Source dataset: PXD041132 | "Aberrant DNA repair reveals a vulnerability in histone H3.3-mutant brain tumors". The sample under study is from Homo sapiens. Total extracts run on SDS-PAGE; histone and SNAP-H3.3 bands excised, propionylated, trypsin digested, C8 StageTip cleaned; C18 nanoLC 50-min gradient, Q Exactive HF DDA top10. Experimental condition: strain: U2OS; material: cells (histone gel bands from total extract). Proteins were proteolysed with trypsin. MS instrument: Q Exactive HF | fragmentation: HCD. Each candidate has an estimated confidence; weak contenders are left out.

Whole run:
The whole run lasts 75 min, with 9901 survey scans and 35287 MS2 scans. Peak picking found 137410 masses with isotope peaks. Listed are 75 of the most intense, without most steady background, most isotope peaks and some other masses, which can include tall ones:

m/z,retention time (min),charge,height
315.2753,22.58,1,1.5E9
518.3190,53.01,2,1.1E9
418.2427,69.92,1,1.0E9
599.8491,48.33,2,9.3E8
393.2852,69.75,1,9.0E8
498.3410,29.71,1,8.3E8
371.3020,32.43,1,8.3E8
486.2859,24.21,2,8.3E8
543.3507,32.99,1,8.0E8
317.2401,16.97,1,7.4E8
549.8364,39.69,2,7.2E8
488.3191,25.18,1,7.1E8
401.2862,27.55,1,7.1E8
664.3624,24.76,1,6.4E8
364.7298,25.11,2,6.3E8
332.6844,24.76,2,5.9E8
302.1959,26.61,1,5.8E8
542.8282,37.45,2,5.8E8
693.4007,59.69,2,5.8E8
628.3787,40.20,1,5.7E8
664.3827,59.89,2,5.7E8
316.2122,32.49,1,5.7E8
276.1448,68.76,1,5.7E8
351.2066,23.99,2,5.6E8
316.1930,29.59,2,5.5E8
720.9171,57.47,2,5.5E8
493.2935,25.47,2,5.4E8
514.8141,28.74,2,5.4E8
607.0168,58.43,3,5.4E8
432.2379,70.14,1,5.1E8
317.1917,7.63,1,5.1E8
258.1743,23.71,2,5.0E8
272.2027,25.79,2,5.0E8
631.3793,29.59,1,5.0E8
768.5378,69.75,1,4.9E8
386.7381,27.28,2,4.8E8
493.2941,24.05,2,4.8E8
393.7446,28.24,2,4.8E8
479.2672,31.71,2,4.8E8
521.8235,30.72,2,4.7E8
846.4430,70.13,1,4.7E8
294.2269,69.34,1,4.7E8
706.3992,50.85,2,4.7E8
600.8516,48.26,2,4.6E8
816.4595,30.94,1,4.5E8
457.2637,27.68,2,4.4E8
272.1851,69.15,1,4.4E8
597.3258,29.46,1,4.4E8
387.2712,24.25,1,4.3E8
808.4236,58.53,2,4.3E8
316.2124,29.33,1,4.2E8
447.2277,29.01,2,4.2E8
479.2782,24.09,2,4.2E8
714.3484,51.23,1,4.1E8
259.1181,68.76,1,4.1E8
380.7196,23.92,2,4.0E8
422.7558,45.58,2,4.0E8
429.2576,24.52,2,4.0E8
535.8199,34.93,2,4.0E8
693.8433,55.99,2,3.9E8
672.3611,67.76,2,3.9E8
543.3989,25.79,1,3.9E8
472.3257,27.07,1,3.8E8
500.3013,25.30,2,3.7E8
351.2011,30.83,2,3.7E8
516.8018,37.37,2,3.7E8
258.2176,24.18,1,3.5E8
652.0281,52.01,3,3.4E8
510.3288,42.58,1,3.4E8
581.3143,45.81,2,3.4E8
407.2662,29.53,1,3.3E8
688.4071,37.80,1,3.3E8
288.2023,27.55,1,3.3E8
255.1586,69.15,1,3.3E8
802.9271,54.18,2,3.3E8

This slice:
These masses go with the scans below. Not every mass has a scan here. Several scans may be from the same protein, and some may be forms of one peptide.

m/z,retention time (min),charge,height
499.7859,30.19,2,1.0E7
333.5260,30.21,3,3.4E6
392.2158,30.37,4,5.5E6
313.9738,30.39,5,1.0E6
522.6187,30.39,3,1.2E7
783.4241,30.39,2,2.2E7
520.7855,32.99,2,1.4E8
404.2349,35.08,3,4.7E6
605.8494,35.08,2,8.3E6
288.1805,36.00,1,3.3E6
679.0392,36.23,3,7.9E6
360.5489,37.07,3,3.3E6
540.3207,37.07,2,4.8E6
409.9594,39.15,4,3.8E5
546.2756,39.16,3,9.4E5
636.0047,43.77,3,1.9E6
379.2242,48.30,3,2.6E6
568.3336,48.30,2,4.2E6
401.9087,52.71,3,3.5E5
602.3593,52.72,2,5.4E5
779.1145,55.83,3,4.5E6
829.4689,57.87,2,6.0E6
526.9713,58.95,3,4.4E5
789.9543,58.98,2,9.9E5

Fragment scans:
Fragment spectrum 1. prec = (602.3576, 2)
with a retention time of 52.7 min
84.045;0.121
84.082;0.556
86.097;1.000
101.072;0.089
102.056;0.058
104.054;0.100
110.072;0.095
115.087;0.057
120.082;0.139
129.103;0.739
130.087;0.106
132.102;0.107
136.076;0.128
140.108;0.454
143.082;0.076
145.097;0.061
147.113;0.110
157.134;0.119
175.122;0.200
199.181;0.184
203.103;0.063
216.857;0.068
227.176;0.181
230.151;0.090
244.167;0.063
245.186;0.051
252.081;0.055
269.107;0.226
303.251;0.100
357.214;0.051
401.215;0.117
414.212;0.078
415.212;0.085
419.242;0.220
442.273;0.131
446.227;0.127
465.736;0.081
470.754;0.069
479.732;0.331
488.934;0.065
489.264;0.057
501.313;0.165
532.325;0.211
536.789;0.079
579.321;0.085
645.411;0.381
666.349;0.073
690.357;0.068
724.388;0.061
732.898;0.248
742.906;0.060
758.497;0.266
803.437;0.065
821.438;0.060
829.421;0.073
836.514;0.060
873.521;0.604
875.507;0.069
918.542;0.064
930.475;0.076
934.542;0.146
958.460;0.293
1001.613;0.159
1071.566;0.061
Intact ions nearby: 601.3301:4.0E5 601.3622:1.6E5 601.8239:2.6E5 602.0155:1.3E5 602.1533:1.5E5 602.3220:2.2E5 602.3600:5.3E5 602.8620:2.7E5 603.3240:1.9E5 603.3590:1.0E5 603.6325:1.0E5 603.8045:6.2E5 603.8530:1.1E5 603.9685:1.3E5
Possible identities:
1) TTKDIILPFR 99%
From: AP-2 complex subunit mu (AP2M1, Q96CW1)
Peak labels: 175.122 is y1, 419.242 is y3, 532.325 is y4, 645.411 is y5, 758.497 is y6, 873.521 is y7, 1001.613 is y8, 501.313 is y8++, 203.103 is b2, 446.227 is b4, 357.214 is int. KDI, 84.082 is imm(K-NH3), 86.097 is imm(L/I), 120.082 is imm(F)

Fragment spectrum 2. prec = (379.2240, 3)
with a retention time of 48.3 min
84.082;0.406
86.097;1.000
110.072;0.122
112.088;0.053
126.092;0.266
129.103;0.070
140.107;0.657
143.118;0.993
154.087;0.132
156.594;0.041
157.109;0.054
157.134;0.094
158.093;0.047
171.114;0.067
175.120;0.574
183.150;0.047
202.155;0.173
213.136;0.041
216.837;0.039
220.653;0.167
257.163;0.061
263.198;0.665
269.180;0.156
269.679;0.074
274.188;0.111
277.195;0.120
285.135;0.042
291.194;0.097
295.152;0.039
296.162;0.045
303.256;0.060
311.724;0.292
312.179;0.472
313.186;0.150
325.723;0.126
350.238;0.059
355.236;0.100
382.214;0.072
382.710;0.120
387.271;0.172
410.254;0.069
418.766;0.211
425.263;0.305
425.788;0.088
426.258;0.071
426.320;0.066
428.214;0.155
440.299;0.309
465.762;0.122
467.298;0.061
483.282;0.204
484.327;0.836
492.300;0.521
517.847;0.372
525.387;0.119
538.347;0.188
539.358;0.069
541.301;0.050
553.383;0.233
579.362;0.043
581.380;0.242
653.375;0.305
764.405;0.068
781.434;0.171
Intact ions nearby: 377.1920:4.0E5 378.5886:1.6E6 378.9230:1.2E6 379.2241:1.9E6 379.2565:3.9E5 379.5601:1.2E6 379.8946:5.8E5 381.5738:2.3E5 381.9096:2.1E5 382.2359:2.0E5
Possible identities:
1) GIK(+56.03)QDLIHR 90%
From: SAP domain-containing ribonucleoprotein (SARNP, P82979)
Peak labels: 175.120 is y1, 312.179 is y2, 156.594 is y2++, 425.263 is y3, 213.136 is y3++, 538.347 is y4, 269.679 is y4++, 653.375 is y5, 781.434 is y6, 483.282 is y7++, 171.114 is b2, 355.236 is b3, 157.109 is y1-H2O, 158.093 is y1-NH3, 295.152 is y2-NH3, 764.405 is y6-NH3, 382.214 is y6-H2O++, 382.710 is y6-NH3++, 143.118 is a2, 428.214 is int. K(+56.03)QD, 541.301 is int. IK(+56.03)QD, 86.097 is imm(L/I), 110.072 is imm(H), 112.088 is imm(R-NH3)

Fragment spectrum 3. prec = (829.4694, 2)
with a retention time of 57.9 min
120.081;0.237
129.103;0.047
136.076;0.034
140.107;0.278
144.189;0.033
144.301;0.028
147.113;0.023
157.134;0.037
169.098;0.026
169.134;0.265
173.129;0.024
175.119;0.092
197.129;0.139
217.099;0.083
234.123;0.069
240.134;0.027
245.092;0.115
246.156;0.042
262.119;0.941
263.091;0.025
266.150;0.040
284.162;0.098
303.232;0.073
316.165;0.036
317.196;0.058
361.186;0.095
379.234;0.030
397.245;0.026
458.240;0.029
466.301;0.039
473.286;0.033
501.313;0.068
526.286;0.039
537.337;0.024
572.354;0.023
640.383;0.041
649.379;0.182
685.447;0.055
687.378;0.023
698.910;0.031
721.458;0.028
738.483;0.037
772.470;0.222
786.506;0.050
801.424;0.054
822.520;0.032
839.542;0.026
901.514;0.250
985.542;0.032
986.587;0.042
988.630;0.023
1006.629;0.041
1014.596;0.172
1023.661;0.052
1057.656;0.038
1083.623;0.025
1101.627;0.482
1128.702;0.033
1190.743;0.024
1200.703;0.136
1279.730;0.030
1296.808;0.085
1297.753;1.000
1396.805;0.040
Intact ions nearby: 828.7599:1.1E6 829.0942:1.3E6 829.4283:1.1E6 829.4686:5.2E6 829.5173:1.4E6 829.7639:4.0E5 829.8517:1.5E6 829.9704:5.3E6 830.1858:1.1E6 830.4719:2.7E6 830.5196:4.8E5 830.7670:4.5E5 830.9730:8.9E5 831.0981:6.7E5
Possible identities:
1) FNVPVSLESK(+56.03)K(+56.03)AAR 90%
From: SAP domain-containing ribonucleoprotein (SARNP, P82979)
Peak labels: 175.119 is y1, 246.156 is y2, 317.196 is y3, 501.313 is y4, 685.447 is y5, 772.470 is y6, 901.514 is y7, 1014.596 is y8, 1101.627 is y9, 1200.703 is y10, 1297.753 is y11, 649.379 is y11++, 1396.805 is y12, 698.910 is y12++, 262.119 is b2, 361.186 is b3, 458.240 is b4, 1083.623 is y9-H2O, 1279.730 is y11-H2O, 640.383 is y11-H2O++, 245.092 is b2-NH3, 234.123 is a2, 169.134 is int. VP-CO, 197.129 is int. VP, 266.150 is int. PVS-H2O, 284.162 is int. PVS, 397.245 is int. PVSL, 526.286 is int. PVSLE, 120.081 is imm(F)

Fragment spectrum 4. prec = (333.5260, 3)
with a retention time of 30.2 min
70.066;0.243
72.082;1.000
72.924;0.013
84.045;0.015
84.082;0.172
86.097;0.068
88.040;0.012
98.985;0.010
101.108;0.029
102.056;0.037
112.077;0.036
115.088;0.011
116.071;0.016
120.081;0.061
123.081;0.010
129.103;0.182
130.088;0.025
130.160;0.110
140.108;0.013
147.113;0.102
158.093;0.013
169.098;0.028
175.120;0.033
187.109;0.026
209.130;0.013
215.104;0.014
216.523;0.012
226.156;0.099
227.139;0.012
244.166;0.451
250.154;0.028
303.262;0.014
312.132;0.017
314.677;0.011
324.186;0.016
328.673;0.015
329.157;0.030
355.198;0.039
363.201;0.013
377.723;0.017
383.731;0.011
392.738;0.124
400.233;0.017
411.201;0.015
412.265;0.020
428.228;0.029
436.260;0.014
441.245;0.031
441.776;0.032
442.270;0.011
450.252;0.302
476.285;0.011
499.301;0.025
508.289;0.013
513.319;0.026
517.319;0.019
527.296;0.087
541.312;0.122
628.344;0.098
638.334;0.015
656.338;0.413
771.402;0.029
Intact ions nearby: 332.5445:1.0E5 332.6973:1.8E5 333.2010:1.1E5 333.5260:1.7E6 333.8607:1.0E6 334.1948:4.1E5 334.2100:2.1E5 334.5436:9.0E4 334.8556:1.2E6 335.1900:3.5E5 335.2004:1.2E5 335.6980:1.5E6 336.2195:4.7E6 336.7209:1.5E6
Possible identities:
1) VDGRVVEPK 99%
From: Heterogeneous nuclear ribonucleoprotein A1 (HNRNPA1, P09651) (or a close relative)
Peak labels: 147.113 is y1, 244.166 is y2, 187.109 is y3++, 392.738 is y7++, 450.252 is y8++, 215.104 is b2, 428.228 is b4, 527.296 is b5, 129.103 is y1-H2O, 130.088 is y1-NH3, 226.156 is y2-H2O, 227.139 is y2-NH3, 355.198 is y3-H2O, 383.731 is y7-H2O++, 441.245 is y8-H2O++, 411.201 is b4-NH3, 400.233 is a4, 499.301 is a5, 329.157 is int. DGR, 412.265 is int. GRVV, 70.066 is imm(P), 72.082 is imm(V), 84.045 is imm(E-H2O), 84.082 is imm(K-NH3), 88.040 is imm(D), 101.108 is imm(K), 102.056 is imm(E)

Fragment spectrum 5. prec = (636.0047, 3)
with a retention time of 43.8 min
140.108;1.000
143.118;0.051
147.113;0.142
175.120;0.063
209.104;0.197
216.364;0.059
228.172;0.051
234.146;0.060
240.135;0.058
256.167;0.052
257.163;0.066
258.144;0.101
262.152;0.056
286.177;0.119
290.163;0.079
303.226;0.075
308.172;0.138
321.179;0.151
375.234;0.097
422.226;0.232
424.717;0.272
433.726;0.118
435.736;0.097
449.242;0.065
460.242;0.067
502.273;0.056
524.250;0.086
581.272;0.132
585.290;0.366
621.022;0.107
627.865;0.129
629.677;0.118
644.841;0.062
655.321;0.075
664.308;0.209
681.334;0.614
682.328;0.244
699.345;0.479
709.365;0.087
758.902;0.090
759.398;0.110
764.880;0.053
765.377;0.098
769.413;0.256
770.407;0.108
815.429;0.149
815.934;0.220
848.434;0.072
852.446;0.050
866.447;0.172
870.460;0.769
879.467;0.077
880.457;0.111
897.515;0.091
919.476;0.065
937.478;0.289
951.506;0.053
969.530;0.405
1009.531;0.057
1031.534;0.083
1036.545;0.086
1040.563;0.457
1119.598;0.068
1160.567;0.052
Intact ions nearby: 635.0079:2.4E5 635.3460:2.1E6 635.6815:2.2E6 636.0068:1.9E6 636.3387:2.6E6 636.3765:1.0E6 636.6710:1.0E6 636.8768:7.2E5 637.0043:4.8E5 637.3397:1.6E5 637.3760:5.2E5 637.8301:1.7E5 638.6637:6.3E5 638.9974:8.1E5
Possible identities:
1) HAVSEGTK(+56.03)AVTK(+56.03)YTSSK 90%
From: Histone H2B type 1-D (H2BC5, P58876) (or a close relative)
Peak labels: 147.113 is y1, 234.146 is y2, 321.179 is y3, 422.226 is y4, 585.290 is y5, 769.413 is y6, 870.460 is y7, 435.736 is y7++, 969.530 is y8, 1040.563 is y9, 209.104 is b2, 308.172 is b3, 524.250 is b5, 581.272 is b6, 682.328 is b7, 866.447 is b8, 433.726 is b8++, 937.478 is b9, 1036.545 is b10, 880.457 is b16++, 852.446 is y7-H2O, 951.506 is y8-H2O, 290.163 is b3-H2O, 664.308 is b7-H2O, 848.434 is b8-H2O, 424.717 is b8-H2O++, 919.476 is b9-H2O, 460.242 is b9-H2O++, 1119.598 is b11-H2O, 228.172 is int. K(+56.03)A-CO, 240.135 is int. AVS-H2O, 256.167 is int. K(+56.03)A, 258.144 is int. AVS, 286.177 is int. TK(+56.03), 449.242 is int. TK(+56.03)Y

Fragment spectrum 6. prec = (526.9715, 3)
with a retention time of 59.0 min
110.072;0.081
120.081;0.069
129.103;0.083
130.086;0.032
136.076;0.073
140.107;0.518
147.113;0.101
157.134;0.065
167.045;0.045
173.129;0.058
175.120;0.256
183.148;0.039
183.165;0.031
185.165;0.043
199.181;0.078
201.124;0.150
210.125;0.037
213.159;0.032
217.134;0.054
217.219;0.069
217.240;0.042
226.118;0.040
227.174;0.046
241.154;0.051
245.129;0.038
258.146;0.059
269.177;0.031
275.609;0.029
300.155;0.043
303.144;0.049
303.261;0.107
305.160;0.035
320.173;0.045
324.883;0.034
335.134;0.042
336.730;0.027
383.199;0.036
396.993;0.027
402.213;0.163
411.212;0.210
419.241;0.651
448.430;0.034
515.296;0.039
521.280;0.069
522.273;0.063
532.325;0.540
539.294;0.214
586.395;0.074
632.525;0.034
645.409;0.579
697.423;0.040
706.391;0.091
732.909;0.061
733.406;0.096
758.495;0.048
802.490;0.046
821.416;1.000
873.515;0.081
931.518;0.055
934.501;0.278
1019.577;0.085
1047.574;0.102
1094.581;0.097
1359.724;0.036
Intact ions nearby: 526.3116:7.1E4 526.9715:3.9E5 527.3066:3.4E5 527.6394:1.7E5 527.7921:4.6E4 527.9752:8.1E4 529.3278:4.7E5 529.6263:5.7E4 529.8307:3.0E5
Compared with scan 1, the neutral mass is about 375.19 Da heavier. The peaks in common include that scan's y1, y3, y4, y5, y6 and y7. Moved by the same mass: that scan's b4 to 821.416 (b6 here).
Possible identities:
1) YRTTK(+56.03)DIILPFR 90%
From: AP-2 complex subunit mu (AP2M1, Q96CW1)
Peak labels: 175.120 is y1, 419.241 is y3, 210.125 is y3++, 532.325 is y4, 645.409 is y5, 758.495 is y6, 873.515 is y7, 320.173 is b2, 522.273 is b4, 706.391 is b5, 821.416 is b6, 411.212 is b6++, 934.501 is b7, 305.160 is y2-NH3, 402.213 is y3-NH3, 515.296 is y4-NH3, 303.144 is b2-NH3, 199.181 is int. II-CO, 217.134 is int. PF-CO, 227.174 is int. II, 245.129 is int. PF, 300.155 is int. K(+56.03)D, 120.081 is imm(F), 136.076 is imm(Y)

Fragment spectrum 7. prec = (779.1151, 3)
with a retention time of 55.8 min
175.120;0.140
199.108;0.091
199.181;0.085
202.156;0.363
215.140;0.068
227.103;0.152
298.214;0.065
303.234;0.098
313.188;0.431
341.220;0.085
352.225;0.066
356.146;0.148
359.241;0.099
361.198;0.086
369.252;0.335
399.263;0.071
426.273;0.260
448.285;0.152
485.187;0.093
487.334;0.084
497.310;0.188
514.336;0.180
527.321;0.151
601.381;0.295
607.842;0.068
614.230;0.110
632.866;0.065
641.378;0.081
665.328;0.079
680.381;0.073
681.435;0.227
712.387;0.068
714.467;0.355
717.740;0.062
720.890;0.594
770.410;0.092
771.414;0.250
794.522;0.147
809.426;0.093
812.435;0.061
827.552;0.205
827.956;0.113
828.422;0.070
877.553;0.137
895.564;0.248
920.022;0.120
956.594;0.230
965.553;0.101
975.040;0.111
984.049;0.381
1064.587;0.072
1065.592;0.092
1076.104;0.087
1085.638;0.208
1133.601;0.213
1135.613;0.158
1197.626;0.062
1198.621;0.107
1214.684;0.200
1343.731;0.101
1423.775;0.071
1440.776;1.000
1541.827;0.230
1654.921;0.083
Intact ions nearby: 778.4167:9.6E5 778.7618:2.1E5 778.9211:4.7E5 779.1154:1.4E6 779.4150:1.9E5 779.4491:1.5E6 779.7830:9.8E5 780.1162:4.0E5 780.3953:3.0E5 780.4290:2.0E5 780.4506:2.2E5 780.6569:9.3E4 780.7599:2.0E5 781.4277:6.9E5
Possible identities: no confident match

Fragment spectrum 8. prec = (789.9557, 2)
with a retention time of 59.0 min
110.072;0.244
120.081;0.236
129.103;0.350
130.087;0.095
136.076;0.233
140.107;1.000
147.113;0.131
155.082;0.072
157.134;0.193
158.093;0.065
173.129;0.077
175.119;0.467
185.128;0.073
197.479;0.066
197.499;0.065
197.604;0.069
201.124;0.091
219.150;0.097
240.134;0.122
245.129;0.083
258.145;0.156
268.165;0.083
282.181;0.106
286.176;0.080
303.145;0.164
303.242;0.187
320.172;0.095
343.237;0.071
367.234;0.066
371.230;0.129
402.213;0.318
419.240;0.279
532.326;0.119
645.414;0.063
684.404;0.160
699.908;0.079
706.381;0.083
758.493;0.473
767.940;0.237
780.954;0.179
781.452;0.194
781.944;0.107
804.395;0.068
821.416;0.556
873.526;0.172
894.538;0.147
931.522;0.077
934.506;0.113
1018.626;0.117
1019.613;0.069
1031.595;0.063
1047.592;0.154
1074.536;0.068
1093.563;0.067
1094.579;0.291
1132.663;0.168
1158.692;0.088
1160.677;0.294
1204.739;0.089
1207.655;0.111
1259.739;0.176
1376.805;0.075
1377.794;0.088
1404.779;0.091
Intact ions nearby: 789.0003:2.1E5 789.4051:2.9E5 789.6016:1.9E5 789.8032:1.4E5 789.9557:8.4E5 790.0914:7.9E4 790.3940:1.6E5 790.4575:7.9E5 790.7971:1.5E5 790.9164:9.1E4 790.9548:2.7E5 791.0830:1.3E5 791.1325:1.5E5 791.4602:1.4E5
Same neutral mass as scan 6, in a different charge state and at about the same time. The peaks in common include that scan's b6, b7, y1, y3, y4, y5, y6 and y7.
Possible identities:
1) YRTTK(+56.03)DIILPFR 90%
From: AP-2 complex subunit mu (AP2M1, Q96CW1)
Peak labels: 175.119 is y1, 419.240 is y3, 532.326 is y4, 645.414 is y5, 758.493 is y6, 873.526 is y7, 1158.692 is y9, 1259.739 is y10, 320.172 is b2, 706.381 is b5, 821.416 is b6, 934.506 is b7, 1047.592 is b8, 1160.677 is b9, 1404.779 is b11, 158.093 is y1-NH3, 402.213 is y3-NH3, 699.908 is y11-NH3++, 303.145 is b2-NH3, 804.395 is b6-NH3, 1376.805 is a11, 780.954 is prec-H2O++, 781.452 is prec-NH3++, 245.129 is int. PF, 268.165 is int. TK(+56.03)-H2O, 286.176 is int. TK(+56.03), 120.081 is imm(F), 136.076 is imm(Y)

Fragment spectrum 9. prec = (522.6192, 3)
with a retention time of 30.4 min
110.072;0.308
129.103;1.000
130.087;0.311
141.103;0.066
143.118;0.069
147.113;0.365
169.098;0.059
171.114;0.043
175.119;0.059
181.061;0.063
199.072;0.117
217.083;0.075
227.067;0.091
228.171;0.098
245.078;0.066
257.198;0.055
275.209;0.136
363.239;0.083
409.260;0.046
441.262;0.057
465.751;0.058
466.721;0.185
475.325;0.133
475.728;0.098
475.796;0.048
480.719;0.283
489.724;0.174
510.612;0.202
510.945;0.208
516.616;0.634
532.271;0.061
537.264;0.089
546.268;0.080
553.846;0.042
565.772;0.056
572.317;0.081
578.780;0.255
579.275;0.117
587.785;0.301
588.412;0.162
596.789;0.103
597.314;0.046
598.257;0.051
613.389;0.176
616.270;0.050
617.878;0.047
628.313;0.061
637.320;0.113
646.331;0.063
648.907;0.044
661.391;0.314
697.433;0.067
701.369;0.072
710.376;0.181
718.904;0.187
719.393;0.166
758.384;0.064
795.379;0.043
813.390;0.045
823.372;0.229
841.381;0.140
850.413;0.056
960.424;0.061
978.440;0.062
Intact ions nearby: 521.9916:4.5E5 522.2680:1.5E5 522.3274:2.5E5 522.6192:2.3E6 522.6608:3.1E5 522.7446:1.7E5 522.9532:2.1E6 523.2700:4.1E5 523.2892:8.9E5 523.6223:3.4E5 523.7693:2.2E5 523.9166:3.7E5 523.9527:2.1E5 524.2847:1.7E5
Possible identities:
1) EDSQRPGAHLTVKK 99%
From: Heterogeneous nuclear ribonucleoprotein A1 (HNRNPA1, P09651) (or a close relative)
Peak labels: 147.113 is y1, 275.209 is y2, 475.325 is y4, 588.412 is y5, 363.239 is y6++, 475.796 is y9++, 553.846 is y10++, 617.878 is y11++, 661.391 is y12++, 441.262 is y12+++, 718.904 is y13++, 245.078 is b2, 616.270 is b5, 841.381 is b8, 978.440 is b9, 489.724 is b9++, 546.268 is b10++, 596.789 is b11++, 646.331 is b12++, 710.376 is b13++, 129.103 is y1-H2O, 130.087 is y1-NH3, 257.198 is y2-H2O, 227.067 is b2-H2O, 598.257 is b5-H2O, 823.372 is b8-H2O, 960.424 is b9-H2O, 480.719 is b9-H2O++, 537.264 is b10-H2O++, 587.785 is b11-H2O++, 637.320 is b12-H2O++, 701.369 is b13-H2O++, 217.083 is a2, 813.390 is a8, 516.616 is prec-H2O+++, 228.171 is int. VK, 110.072 is imm(H)

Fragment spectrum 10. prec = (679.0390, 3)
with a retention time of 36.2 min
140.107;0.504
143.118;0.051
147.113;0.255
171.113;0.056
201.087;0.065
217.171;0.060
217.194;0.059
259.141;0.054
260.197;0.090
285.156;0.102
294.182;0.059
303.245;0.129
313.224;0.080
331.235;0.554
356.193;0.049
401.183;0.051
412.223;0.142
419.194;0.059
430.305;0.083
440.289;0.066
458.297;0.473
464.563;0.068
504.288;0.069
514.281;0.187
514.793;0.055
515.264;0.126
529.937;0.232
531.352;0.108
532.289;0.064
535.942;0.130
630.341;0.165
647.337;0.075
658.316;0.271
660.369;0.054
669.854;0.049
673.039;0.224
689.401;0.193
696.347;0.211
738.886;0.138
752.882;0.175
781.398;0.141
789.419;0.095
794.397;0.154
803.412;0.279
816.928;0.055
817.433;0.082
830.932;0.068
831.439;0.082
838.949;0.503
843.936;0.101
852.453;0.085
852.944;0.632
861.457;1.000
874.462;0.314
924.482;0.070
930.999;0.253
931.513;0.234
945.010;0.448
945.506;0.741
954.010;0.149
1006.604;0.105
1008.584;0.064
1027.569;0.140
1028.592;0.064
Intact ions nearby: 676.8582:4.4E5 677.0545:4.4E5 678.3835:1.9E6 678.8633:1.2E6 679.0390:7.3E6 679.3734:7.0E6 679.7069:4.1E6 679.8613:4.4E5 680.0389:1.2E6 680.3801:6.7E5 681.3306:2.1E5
Possible identities:
1) AVSREDSQRPGAHLTVK(+56.03)K 40%
From: Heterogeneous nuclear ribonucleoprotein A1 (HNRNPA1, P09651) (or a close relative), if the peptide is right
Peak labels: 147.113 is y1, 331.235 is y2, 430.305 is y3, 531.352 is y4, 1006.604 is y9, 689.401 is y12++, 171.113 is b2, 658.316 is b6, 515.264 is b9++, 696.347 is b13++, 752.882 is b14++, 803.412 is b15++, 852.944 is b16++, 945.010 is b17++, 313.224 is y2-H2O, 924.482 is y16-NH3++, 794.397 is b15-H2O++, 843.936 is b16-H2O++, 143.118 is a2, 673.039 is prec-H2O+++, 945.506 is b17++ isotope

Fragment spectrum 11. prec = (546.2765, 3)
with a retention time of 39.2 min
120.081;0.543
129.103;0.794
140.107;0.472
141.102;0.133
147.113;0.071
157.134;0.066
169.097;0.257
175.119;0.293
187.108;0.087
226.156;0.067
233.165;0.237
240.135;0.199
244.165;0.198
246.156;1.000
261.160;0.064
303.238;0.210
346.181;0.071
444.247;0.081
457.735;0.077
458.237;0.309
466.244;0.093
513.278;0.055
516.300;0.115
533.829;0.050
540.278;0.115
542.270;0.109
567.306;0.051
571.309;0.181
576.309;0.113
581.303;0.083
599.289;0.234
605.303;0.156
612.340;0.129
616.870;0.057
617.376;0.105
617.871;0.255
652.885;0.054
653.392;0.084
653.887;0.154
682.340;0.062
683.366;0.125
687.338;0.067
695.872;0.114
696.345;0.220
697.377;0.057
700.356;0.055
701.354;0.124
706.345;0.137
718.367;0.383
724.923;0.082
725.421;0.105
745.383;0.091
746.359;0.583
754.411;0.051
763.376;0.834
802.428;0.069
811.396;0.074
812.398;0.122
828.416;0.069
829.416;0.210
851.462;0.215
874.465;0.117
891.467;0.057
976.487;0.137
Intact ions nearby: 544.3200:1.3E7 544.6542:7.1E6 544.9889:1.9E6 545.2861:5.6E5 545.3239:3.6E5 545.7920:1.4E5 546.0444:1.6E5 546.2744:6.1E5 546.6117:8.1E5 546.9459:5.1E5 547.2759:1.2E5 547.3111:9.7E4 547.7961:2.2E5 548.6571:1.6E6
Possible identities:
1) RQQEGFKGTFPDAR 99%
From: Non-POU domain-containing octamer-binding protein (NONO, Q15233)
Peak labels: 175.119 is y1, 246.156 is y2, 458.237 is y4, 605.303 is y5, 706.345 is y6, 763.376 is y7, 891.467 is y8, 542.270 is b4, 599.289 is b5, 746.359 is b6, 874.465 is b7, 466.244 is b8++, 696.345 is b12++, 457.735 is b8-NH3++, 581.303 is b10-H2O++, 687.338 is b12-H2O++, 718.367 is a6, 540.278 is prec-H2O+++, 120.081 is imm(F)

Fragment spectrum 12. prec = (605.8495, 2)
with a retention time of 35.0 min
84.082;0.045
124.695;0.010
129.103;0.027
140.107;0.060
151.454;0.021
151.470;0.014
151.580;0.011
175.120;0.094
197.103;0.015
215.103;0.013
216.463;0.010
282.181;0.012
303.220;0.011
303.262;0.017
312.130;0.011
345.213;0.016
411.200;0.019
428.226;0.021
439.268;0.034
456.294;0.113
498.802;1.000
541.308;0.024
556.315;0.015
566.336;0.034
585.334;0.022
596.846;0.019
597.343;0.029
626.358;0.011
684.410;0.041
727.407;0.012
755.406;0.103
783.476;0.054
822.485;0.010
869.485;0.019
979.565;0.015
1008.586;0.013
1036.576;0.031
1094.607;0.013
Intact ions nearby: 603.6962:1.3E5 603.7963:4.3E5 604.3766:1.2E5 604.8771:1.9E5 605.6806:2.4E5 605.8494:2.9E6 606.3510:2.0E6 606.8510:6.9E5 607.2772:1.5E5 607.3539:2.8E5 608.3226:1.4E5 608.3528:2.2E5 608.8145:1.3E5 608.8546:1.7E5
Compared with scan 4, the neutral mass is about 212.13 Da heavier. Recurring here: scan 4's b2 and b4. Shifted by that mass, divided by the ion's charge: scan 4's y2 to 456.294 (y3 here), y7++ to 498.802 (y8++ here), y8++ to 556.315 (y9++ here).
Possible identities:
1) VDGRVVEPK(+56.03)R 90%
From: Heterogeneous nuclear ribonucleoprotein A1 (HNRNPA1, P09651) (or a close relative)
Peak labels: 175.120 is y1, 456.294 is y3, 585.334 is y4, 684.410 is y5, 783.476 is y6, 498.802 is y8++, 556.315 is y9++, 215.103 is b2, 428.226 is b4, 626.358 is b6, 755.406 is b7, 1036.576 is b9, 439.268 is y3-NH3, 979.565 is y8-NH3, 1094.607 is y9-NH3, 411.200 is b4-NH3, 727.407 is a7, 1008.586 is a9, 596.846 is prec-H2O++, 597.343 is prec-NH3++, 282.181 is int. PK(+56.03)

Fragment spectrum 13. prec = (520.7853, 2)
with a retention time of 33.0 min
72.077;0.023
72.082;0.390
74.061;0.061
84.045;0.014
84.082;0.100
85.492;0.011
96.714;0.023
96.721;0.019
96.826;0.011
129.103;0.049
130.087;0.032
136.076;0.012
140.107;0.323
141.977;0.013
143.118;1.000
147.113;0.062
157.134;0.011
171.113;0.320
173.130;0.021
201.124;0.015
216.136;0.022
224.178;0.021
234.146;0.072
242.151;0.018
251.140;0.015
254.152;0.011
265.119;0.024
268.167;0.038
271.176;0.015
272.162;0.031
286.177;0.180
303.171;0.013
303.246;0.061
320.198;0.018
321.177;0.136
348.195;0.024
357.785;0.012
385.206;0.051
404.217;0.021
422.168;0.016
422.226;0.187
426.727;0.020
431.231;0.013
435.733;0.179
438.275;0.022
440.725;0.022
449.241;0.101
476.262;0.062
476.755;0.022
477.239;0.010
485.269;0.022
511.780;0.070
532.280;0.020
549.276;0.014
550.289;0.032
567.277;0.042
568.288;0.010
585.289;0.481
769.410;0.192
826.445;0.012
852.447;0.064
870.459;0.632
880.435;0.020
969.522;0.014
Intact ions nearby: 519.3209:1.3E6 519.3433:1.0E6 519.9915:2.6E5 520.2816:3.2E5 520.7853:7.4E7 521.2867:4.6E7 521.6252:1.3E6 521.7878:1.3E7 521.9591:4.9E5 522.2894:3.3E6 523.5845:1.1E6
Against scan 5, this peptide measures about 865.44 Da lighter. Recurring here: scan 5's y2, y3, y4, y5, y6, y7, y7++ and y8. Moved by the same mass: scan 5's b10 to 171.113 (b2 here).
Possible identities:
1) AVTK(+56.03)YTSSK 90%
From: Histone H2B type 1-D (H2BC5, P58876) (or a close relative)
Peak labels: 147.113 is y1, 234.146 is y2, 321.177 is y3, 422.226 is y4, 585.289 is y5, 769.410 is y6, 385.206 is y6++, 870.459 is y7, 435.733 is y7++, 969.522 is y8, 485.269 is y8++, 171.113 is b2, 272.162 is b3, 404.217 is b7++, 129.103 is y1-H2O, 130.087 is y1-NH3, 216.136 is y2-H2O, 303.171 is y3-H2O, 567.277 is y5-H2O, 852.447 is y7-H2O, 426.727 is y7-H2O++, 476.262 is y8-H2O++, 476.755 is y8-NH3++, 254.152 is b3-H2O, 438.275 is b4-H2O, 143.118 is a2, 511.780 is prec-H2O++, 173.130 is int. VT-CO, 201.124 is int. VT, 265.119 is int. YT, 268.167 is int. TK(+56.03)-H2O, 286.177 is int. TK(+56.03), 320.198 is int. K(+56.03)Y-CO, 348.195 is int. K(+56.03)Y, 431.231 is int. TK(+56.03)Y-H2O, 449.241 is int. TK(+56.03)Y, 550.289 is int. TK(+56.03)YT, 72.082 is imm(V), 74.061 is imm(T), 84.082 is imm(K-NH3), 136.076 is imm(Y)

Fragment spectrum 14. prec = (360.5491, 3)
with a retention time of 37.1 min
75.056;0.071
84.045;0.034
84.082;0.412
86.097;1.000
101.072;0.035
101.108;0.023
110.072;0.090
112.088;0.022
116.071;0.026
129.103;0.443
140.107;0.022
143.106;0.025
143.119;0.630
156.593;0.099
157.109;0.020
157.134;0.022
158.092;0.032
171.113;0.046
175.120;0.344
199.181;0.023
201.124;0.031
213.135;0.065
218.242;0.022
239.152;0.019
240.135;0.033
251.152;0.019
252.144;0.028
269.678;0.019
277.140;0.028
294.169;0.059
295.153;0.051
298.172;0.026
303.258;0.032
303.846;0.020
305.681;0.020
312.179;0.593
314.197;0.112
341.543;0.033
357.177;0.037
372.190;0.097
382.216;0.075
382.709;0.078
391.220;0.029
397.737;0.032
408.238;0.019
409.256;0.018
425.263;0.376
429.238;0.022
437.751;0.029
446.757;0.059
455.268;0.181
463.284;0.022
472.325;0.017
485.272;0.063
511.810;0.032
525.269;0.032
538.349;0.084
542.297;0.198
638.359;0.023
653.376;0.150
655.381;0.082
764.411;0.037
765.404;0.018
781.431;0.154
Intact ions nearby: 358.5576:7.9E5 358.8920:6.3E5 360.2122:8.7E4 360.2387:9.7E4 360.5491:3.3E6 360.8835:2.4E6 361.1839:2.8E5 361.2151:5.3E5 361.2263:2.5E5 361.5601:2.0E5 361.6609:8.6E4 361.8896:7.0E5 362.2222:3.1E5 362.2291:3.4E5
Compared with scan 2, this peptide measures about 56.02 Da lighter. The peaks in common include that scan's y2, y2++, y3, y3++, y4, y4++, y5 and y6. Moved by the same mass, divided by the ion's charge: scan 2's y7++ to 455.268.
Possible identities:
1) GIKQDLIHR 99%
From: SAP domain-containing ribonucleoprotein (SARNP, P82979)
Peak labels: 175.120 is y1, 312.179 is y2, 156.593 is y2++, 425.263 is y3, 213.135 is y3++, 538.349 is y4, 269.678 is y4++, 653.376 is y5, 781.431 is y6, 391.220 is y6++, 455.268 is y7++, 303.846 is y7+++, 511.810 is y8++, 341.543 is y8+++, 171.113 is b2, 542.297 is b5, 655.381 is b6, 157.109 is y1-H2O, 158.092 is y1-NH3, 294.169 is y2-H2O, 295.153 is y2-NH3, 408.238 is y3-NH3, 764.411 is y6-NH3, 382.216 is y6-H2O++, 382.709 is y6-NH3++, 446.757 is y7-NH3++, 409.256 is b4-H2O, 525.269 is b5-NH3, 143.119 is a2, 251.152 is int. IH, 357.177 is int. QDL, 372.190 is int. KQD, 485.272 is int. IKQD, 84.045 is imm(Q-NH3), 84.082 is imm(K-NH3), 86.097 is imm(L/I), 101.072 is imm(Q), 101.108 is imm(K), 110.072 is imm(H), 112.088 is imm(R-NH3)

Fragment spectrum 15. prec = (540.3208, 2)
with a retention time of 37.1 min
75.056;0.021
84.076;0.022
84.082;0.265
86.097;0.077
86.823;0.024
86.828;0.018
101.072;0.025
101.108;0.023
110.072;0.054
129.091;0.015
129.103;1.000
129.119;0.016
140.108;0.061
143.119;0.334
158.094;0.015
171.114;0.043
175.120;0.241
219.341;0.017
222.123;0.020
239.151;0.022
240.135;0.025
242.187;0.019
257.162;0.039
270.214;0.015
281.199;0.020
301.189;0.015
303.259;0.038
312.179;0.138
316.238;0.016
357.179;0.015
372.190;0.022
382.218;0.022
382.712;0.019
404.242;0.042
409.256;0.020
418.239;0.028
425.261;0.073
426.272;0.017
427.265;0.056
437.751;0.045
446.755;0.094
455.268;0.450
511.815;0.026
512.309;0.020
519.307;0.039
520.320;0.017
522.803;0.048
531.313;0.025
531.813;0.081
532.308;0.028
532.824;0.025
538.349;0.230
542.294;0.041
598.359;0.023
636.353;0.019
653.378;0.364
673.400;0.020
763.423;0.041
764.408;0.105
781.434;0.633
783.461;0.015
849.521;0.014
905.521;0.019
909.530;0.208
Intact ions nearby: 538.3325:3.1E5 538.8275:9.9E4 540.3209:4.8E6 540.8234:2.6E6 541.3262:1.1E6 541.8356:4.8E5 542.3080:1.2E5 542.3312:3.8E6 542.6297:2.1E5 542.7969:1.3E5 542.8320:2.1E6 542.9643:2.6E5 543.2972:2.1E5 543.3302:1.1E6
Same neutral mass as scan 14, at another charge and at about the same time. The peaks in common include scan 14's y1, y2, y3, y4, y5, y6, y7++ and y8++.
Possible identities:
1) GIKQDLIHR 99%
From: SAP domain-containing ribonucleoprotein (SARNP, P82979)
Peak labels: 175.120 is y1, 312.179 is y2, 425.261 is y3, 538.349 is y4, 653.378 is y5, 781.434 is y6, 909.530 is y7, 455.268 is y7++, 511.815 is y8++, 171.114 is b2, 427.265 is b4, 542.294 is b5, 905.521 is b8, 158.094 is y1-NH3, 636.353 is y5-NH3, 763.423 is y6-H2O, 764.408 is y6-NH3, 382.218 is y6-H2O++, 382.712 is y6-NH3++, 446.755 is y7-NH3++, 281.199 is b3-H2O, 409.256 is b4-H2O, 143.119 is a2, 531.313 is prec-H2O++, 531.813 is prec-NH3++, 242.187 is int. IK, 257.162 is int. KQ, 357.179 is int. QDL, 372.190 is int. KQD, 84.082 is imm(K-NH3), 86.097 is imm(L/I), 101.072 is imm(Q), 101.108 is imm(K), 110.072 is imm(H)

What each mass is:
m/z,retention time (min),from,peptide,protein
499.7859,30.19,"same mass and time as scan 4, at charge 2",VDGRVVEPK,HNRNPA1 (or a close relative)
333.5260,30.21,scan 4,VDGRVVEPK,HNRNPA1 (or a close relative)
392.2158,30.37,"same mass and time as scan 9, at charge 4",EDSQRPGAHLTVKK,HNRNPA1 (or a close relative)
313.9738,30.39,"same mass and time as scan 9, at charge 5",EDSQRPGAHLTVKK,HNRNPA1 (or a close relative)
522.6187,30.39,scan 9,EDSQRPGAHLTVKK,HNRNPA1 (or a close relative)
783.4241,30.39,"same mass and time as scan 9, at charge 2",EDSQRPGAHLTVKK,HNRNPA1 (or a close relative)
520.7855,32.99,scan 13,AVTK(+56.03)YTSSK,H2BC5 (or a close relative)
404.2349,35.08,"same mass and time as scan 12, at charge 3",VDGRVVEPK(+56.03)R,HNRNPA1 (or a close relative)
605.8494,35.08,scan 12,VDGRVVEPK(+56.03)R,HNRNPA1 (or a close relative)
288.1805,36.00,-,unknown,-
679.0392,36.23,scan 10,AVSREDSQRPGAHLTVK(+56.03)K (only a guess),"HNRNPA1 (or a close relative), if the peptide is right"
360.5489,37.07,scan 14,GIKQDLIHR,SARNP
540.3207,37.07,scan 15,GIKQDLIHR,SARNP
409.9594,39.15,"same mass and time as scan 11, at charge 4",RQQEGFKGTFPDAR,NONO
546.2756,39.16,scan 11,RQQEGFKGTFPDAR,NONO
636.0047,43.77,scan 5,HAVSEGTK(+56.03)AVTK(+56.03)YTSSK,H2BC5 (or a close relative)
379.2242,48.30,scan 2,GIK(+56.03)QDLIHR,SARNP
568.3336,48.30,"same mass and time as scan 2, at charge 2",GIK(+56.03)QDLIHR,SARNP
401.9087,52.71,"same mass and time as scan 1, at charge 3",TTKDIILPFR,AP2M1
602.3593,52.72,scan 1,TTKDIILPFR,AP2M1
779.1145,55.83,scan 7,unknown,-
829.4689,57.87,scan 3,FNVPVSLESK(+56.03)K(+56.03)AAR,SARNP
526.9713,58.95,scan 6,YRTTK(+56.03)DIILPFR,AP2M1
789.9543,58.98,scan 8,YRTTK(+56.03)DIILPFR,AP2M1

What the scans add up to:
- Scans 1, 6 and 8: 2 peptides of AP-2 complex subunit mu (AP2M1, Q96CW1). These scans cover residues 277-288 of its 435 residues.
- Scans 2, 3, 14 and 15: 2 peptides of SAP domain-containing ribonucleoprotein (SARNP, P82979). These scans cover residues 29-37 and 110-123 of its 210 residues.
- Scans 4, 9 and 12: 3 peptides of Heterogeneous nuclear ribonucleoprotein A1 (HNRNPA1, P09651). These scans cover residues 79-88 and 93-106 of its 372 residues. Each could also come from a close relative. Scan 10 may belong here too.
- Scans 5 and 13: 2 peptides of Histone H2B type 1-D (H2BC5, P58876). These scans cover residues 110-126 of its 126 residues. Each could also come from a close relative.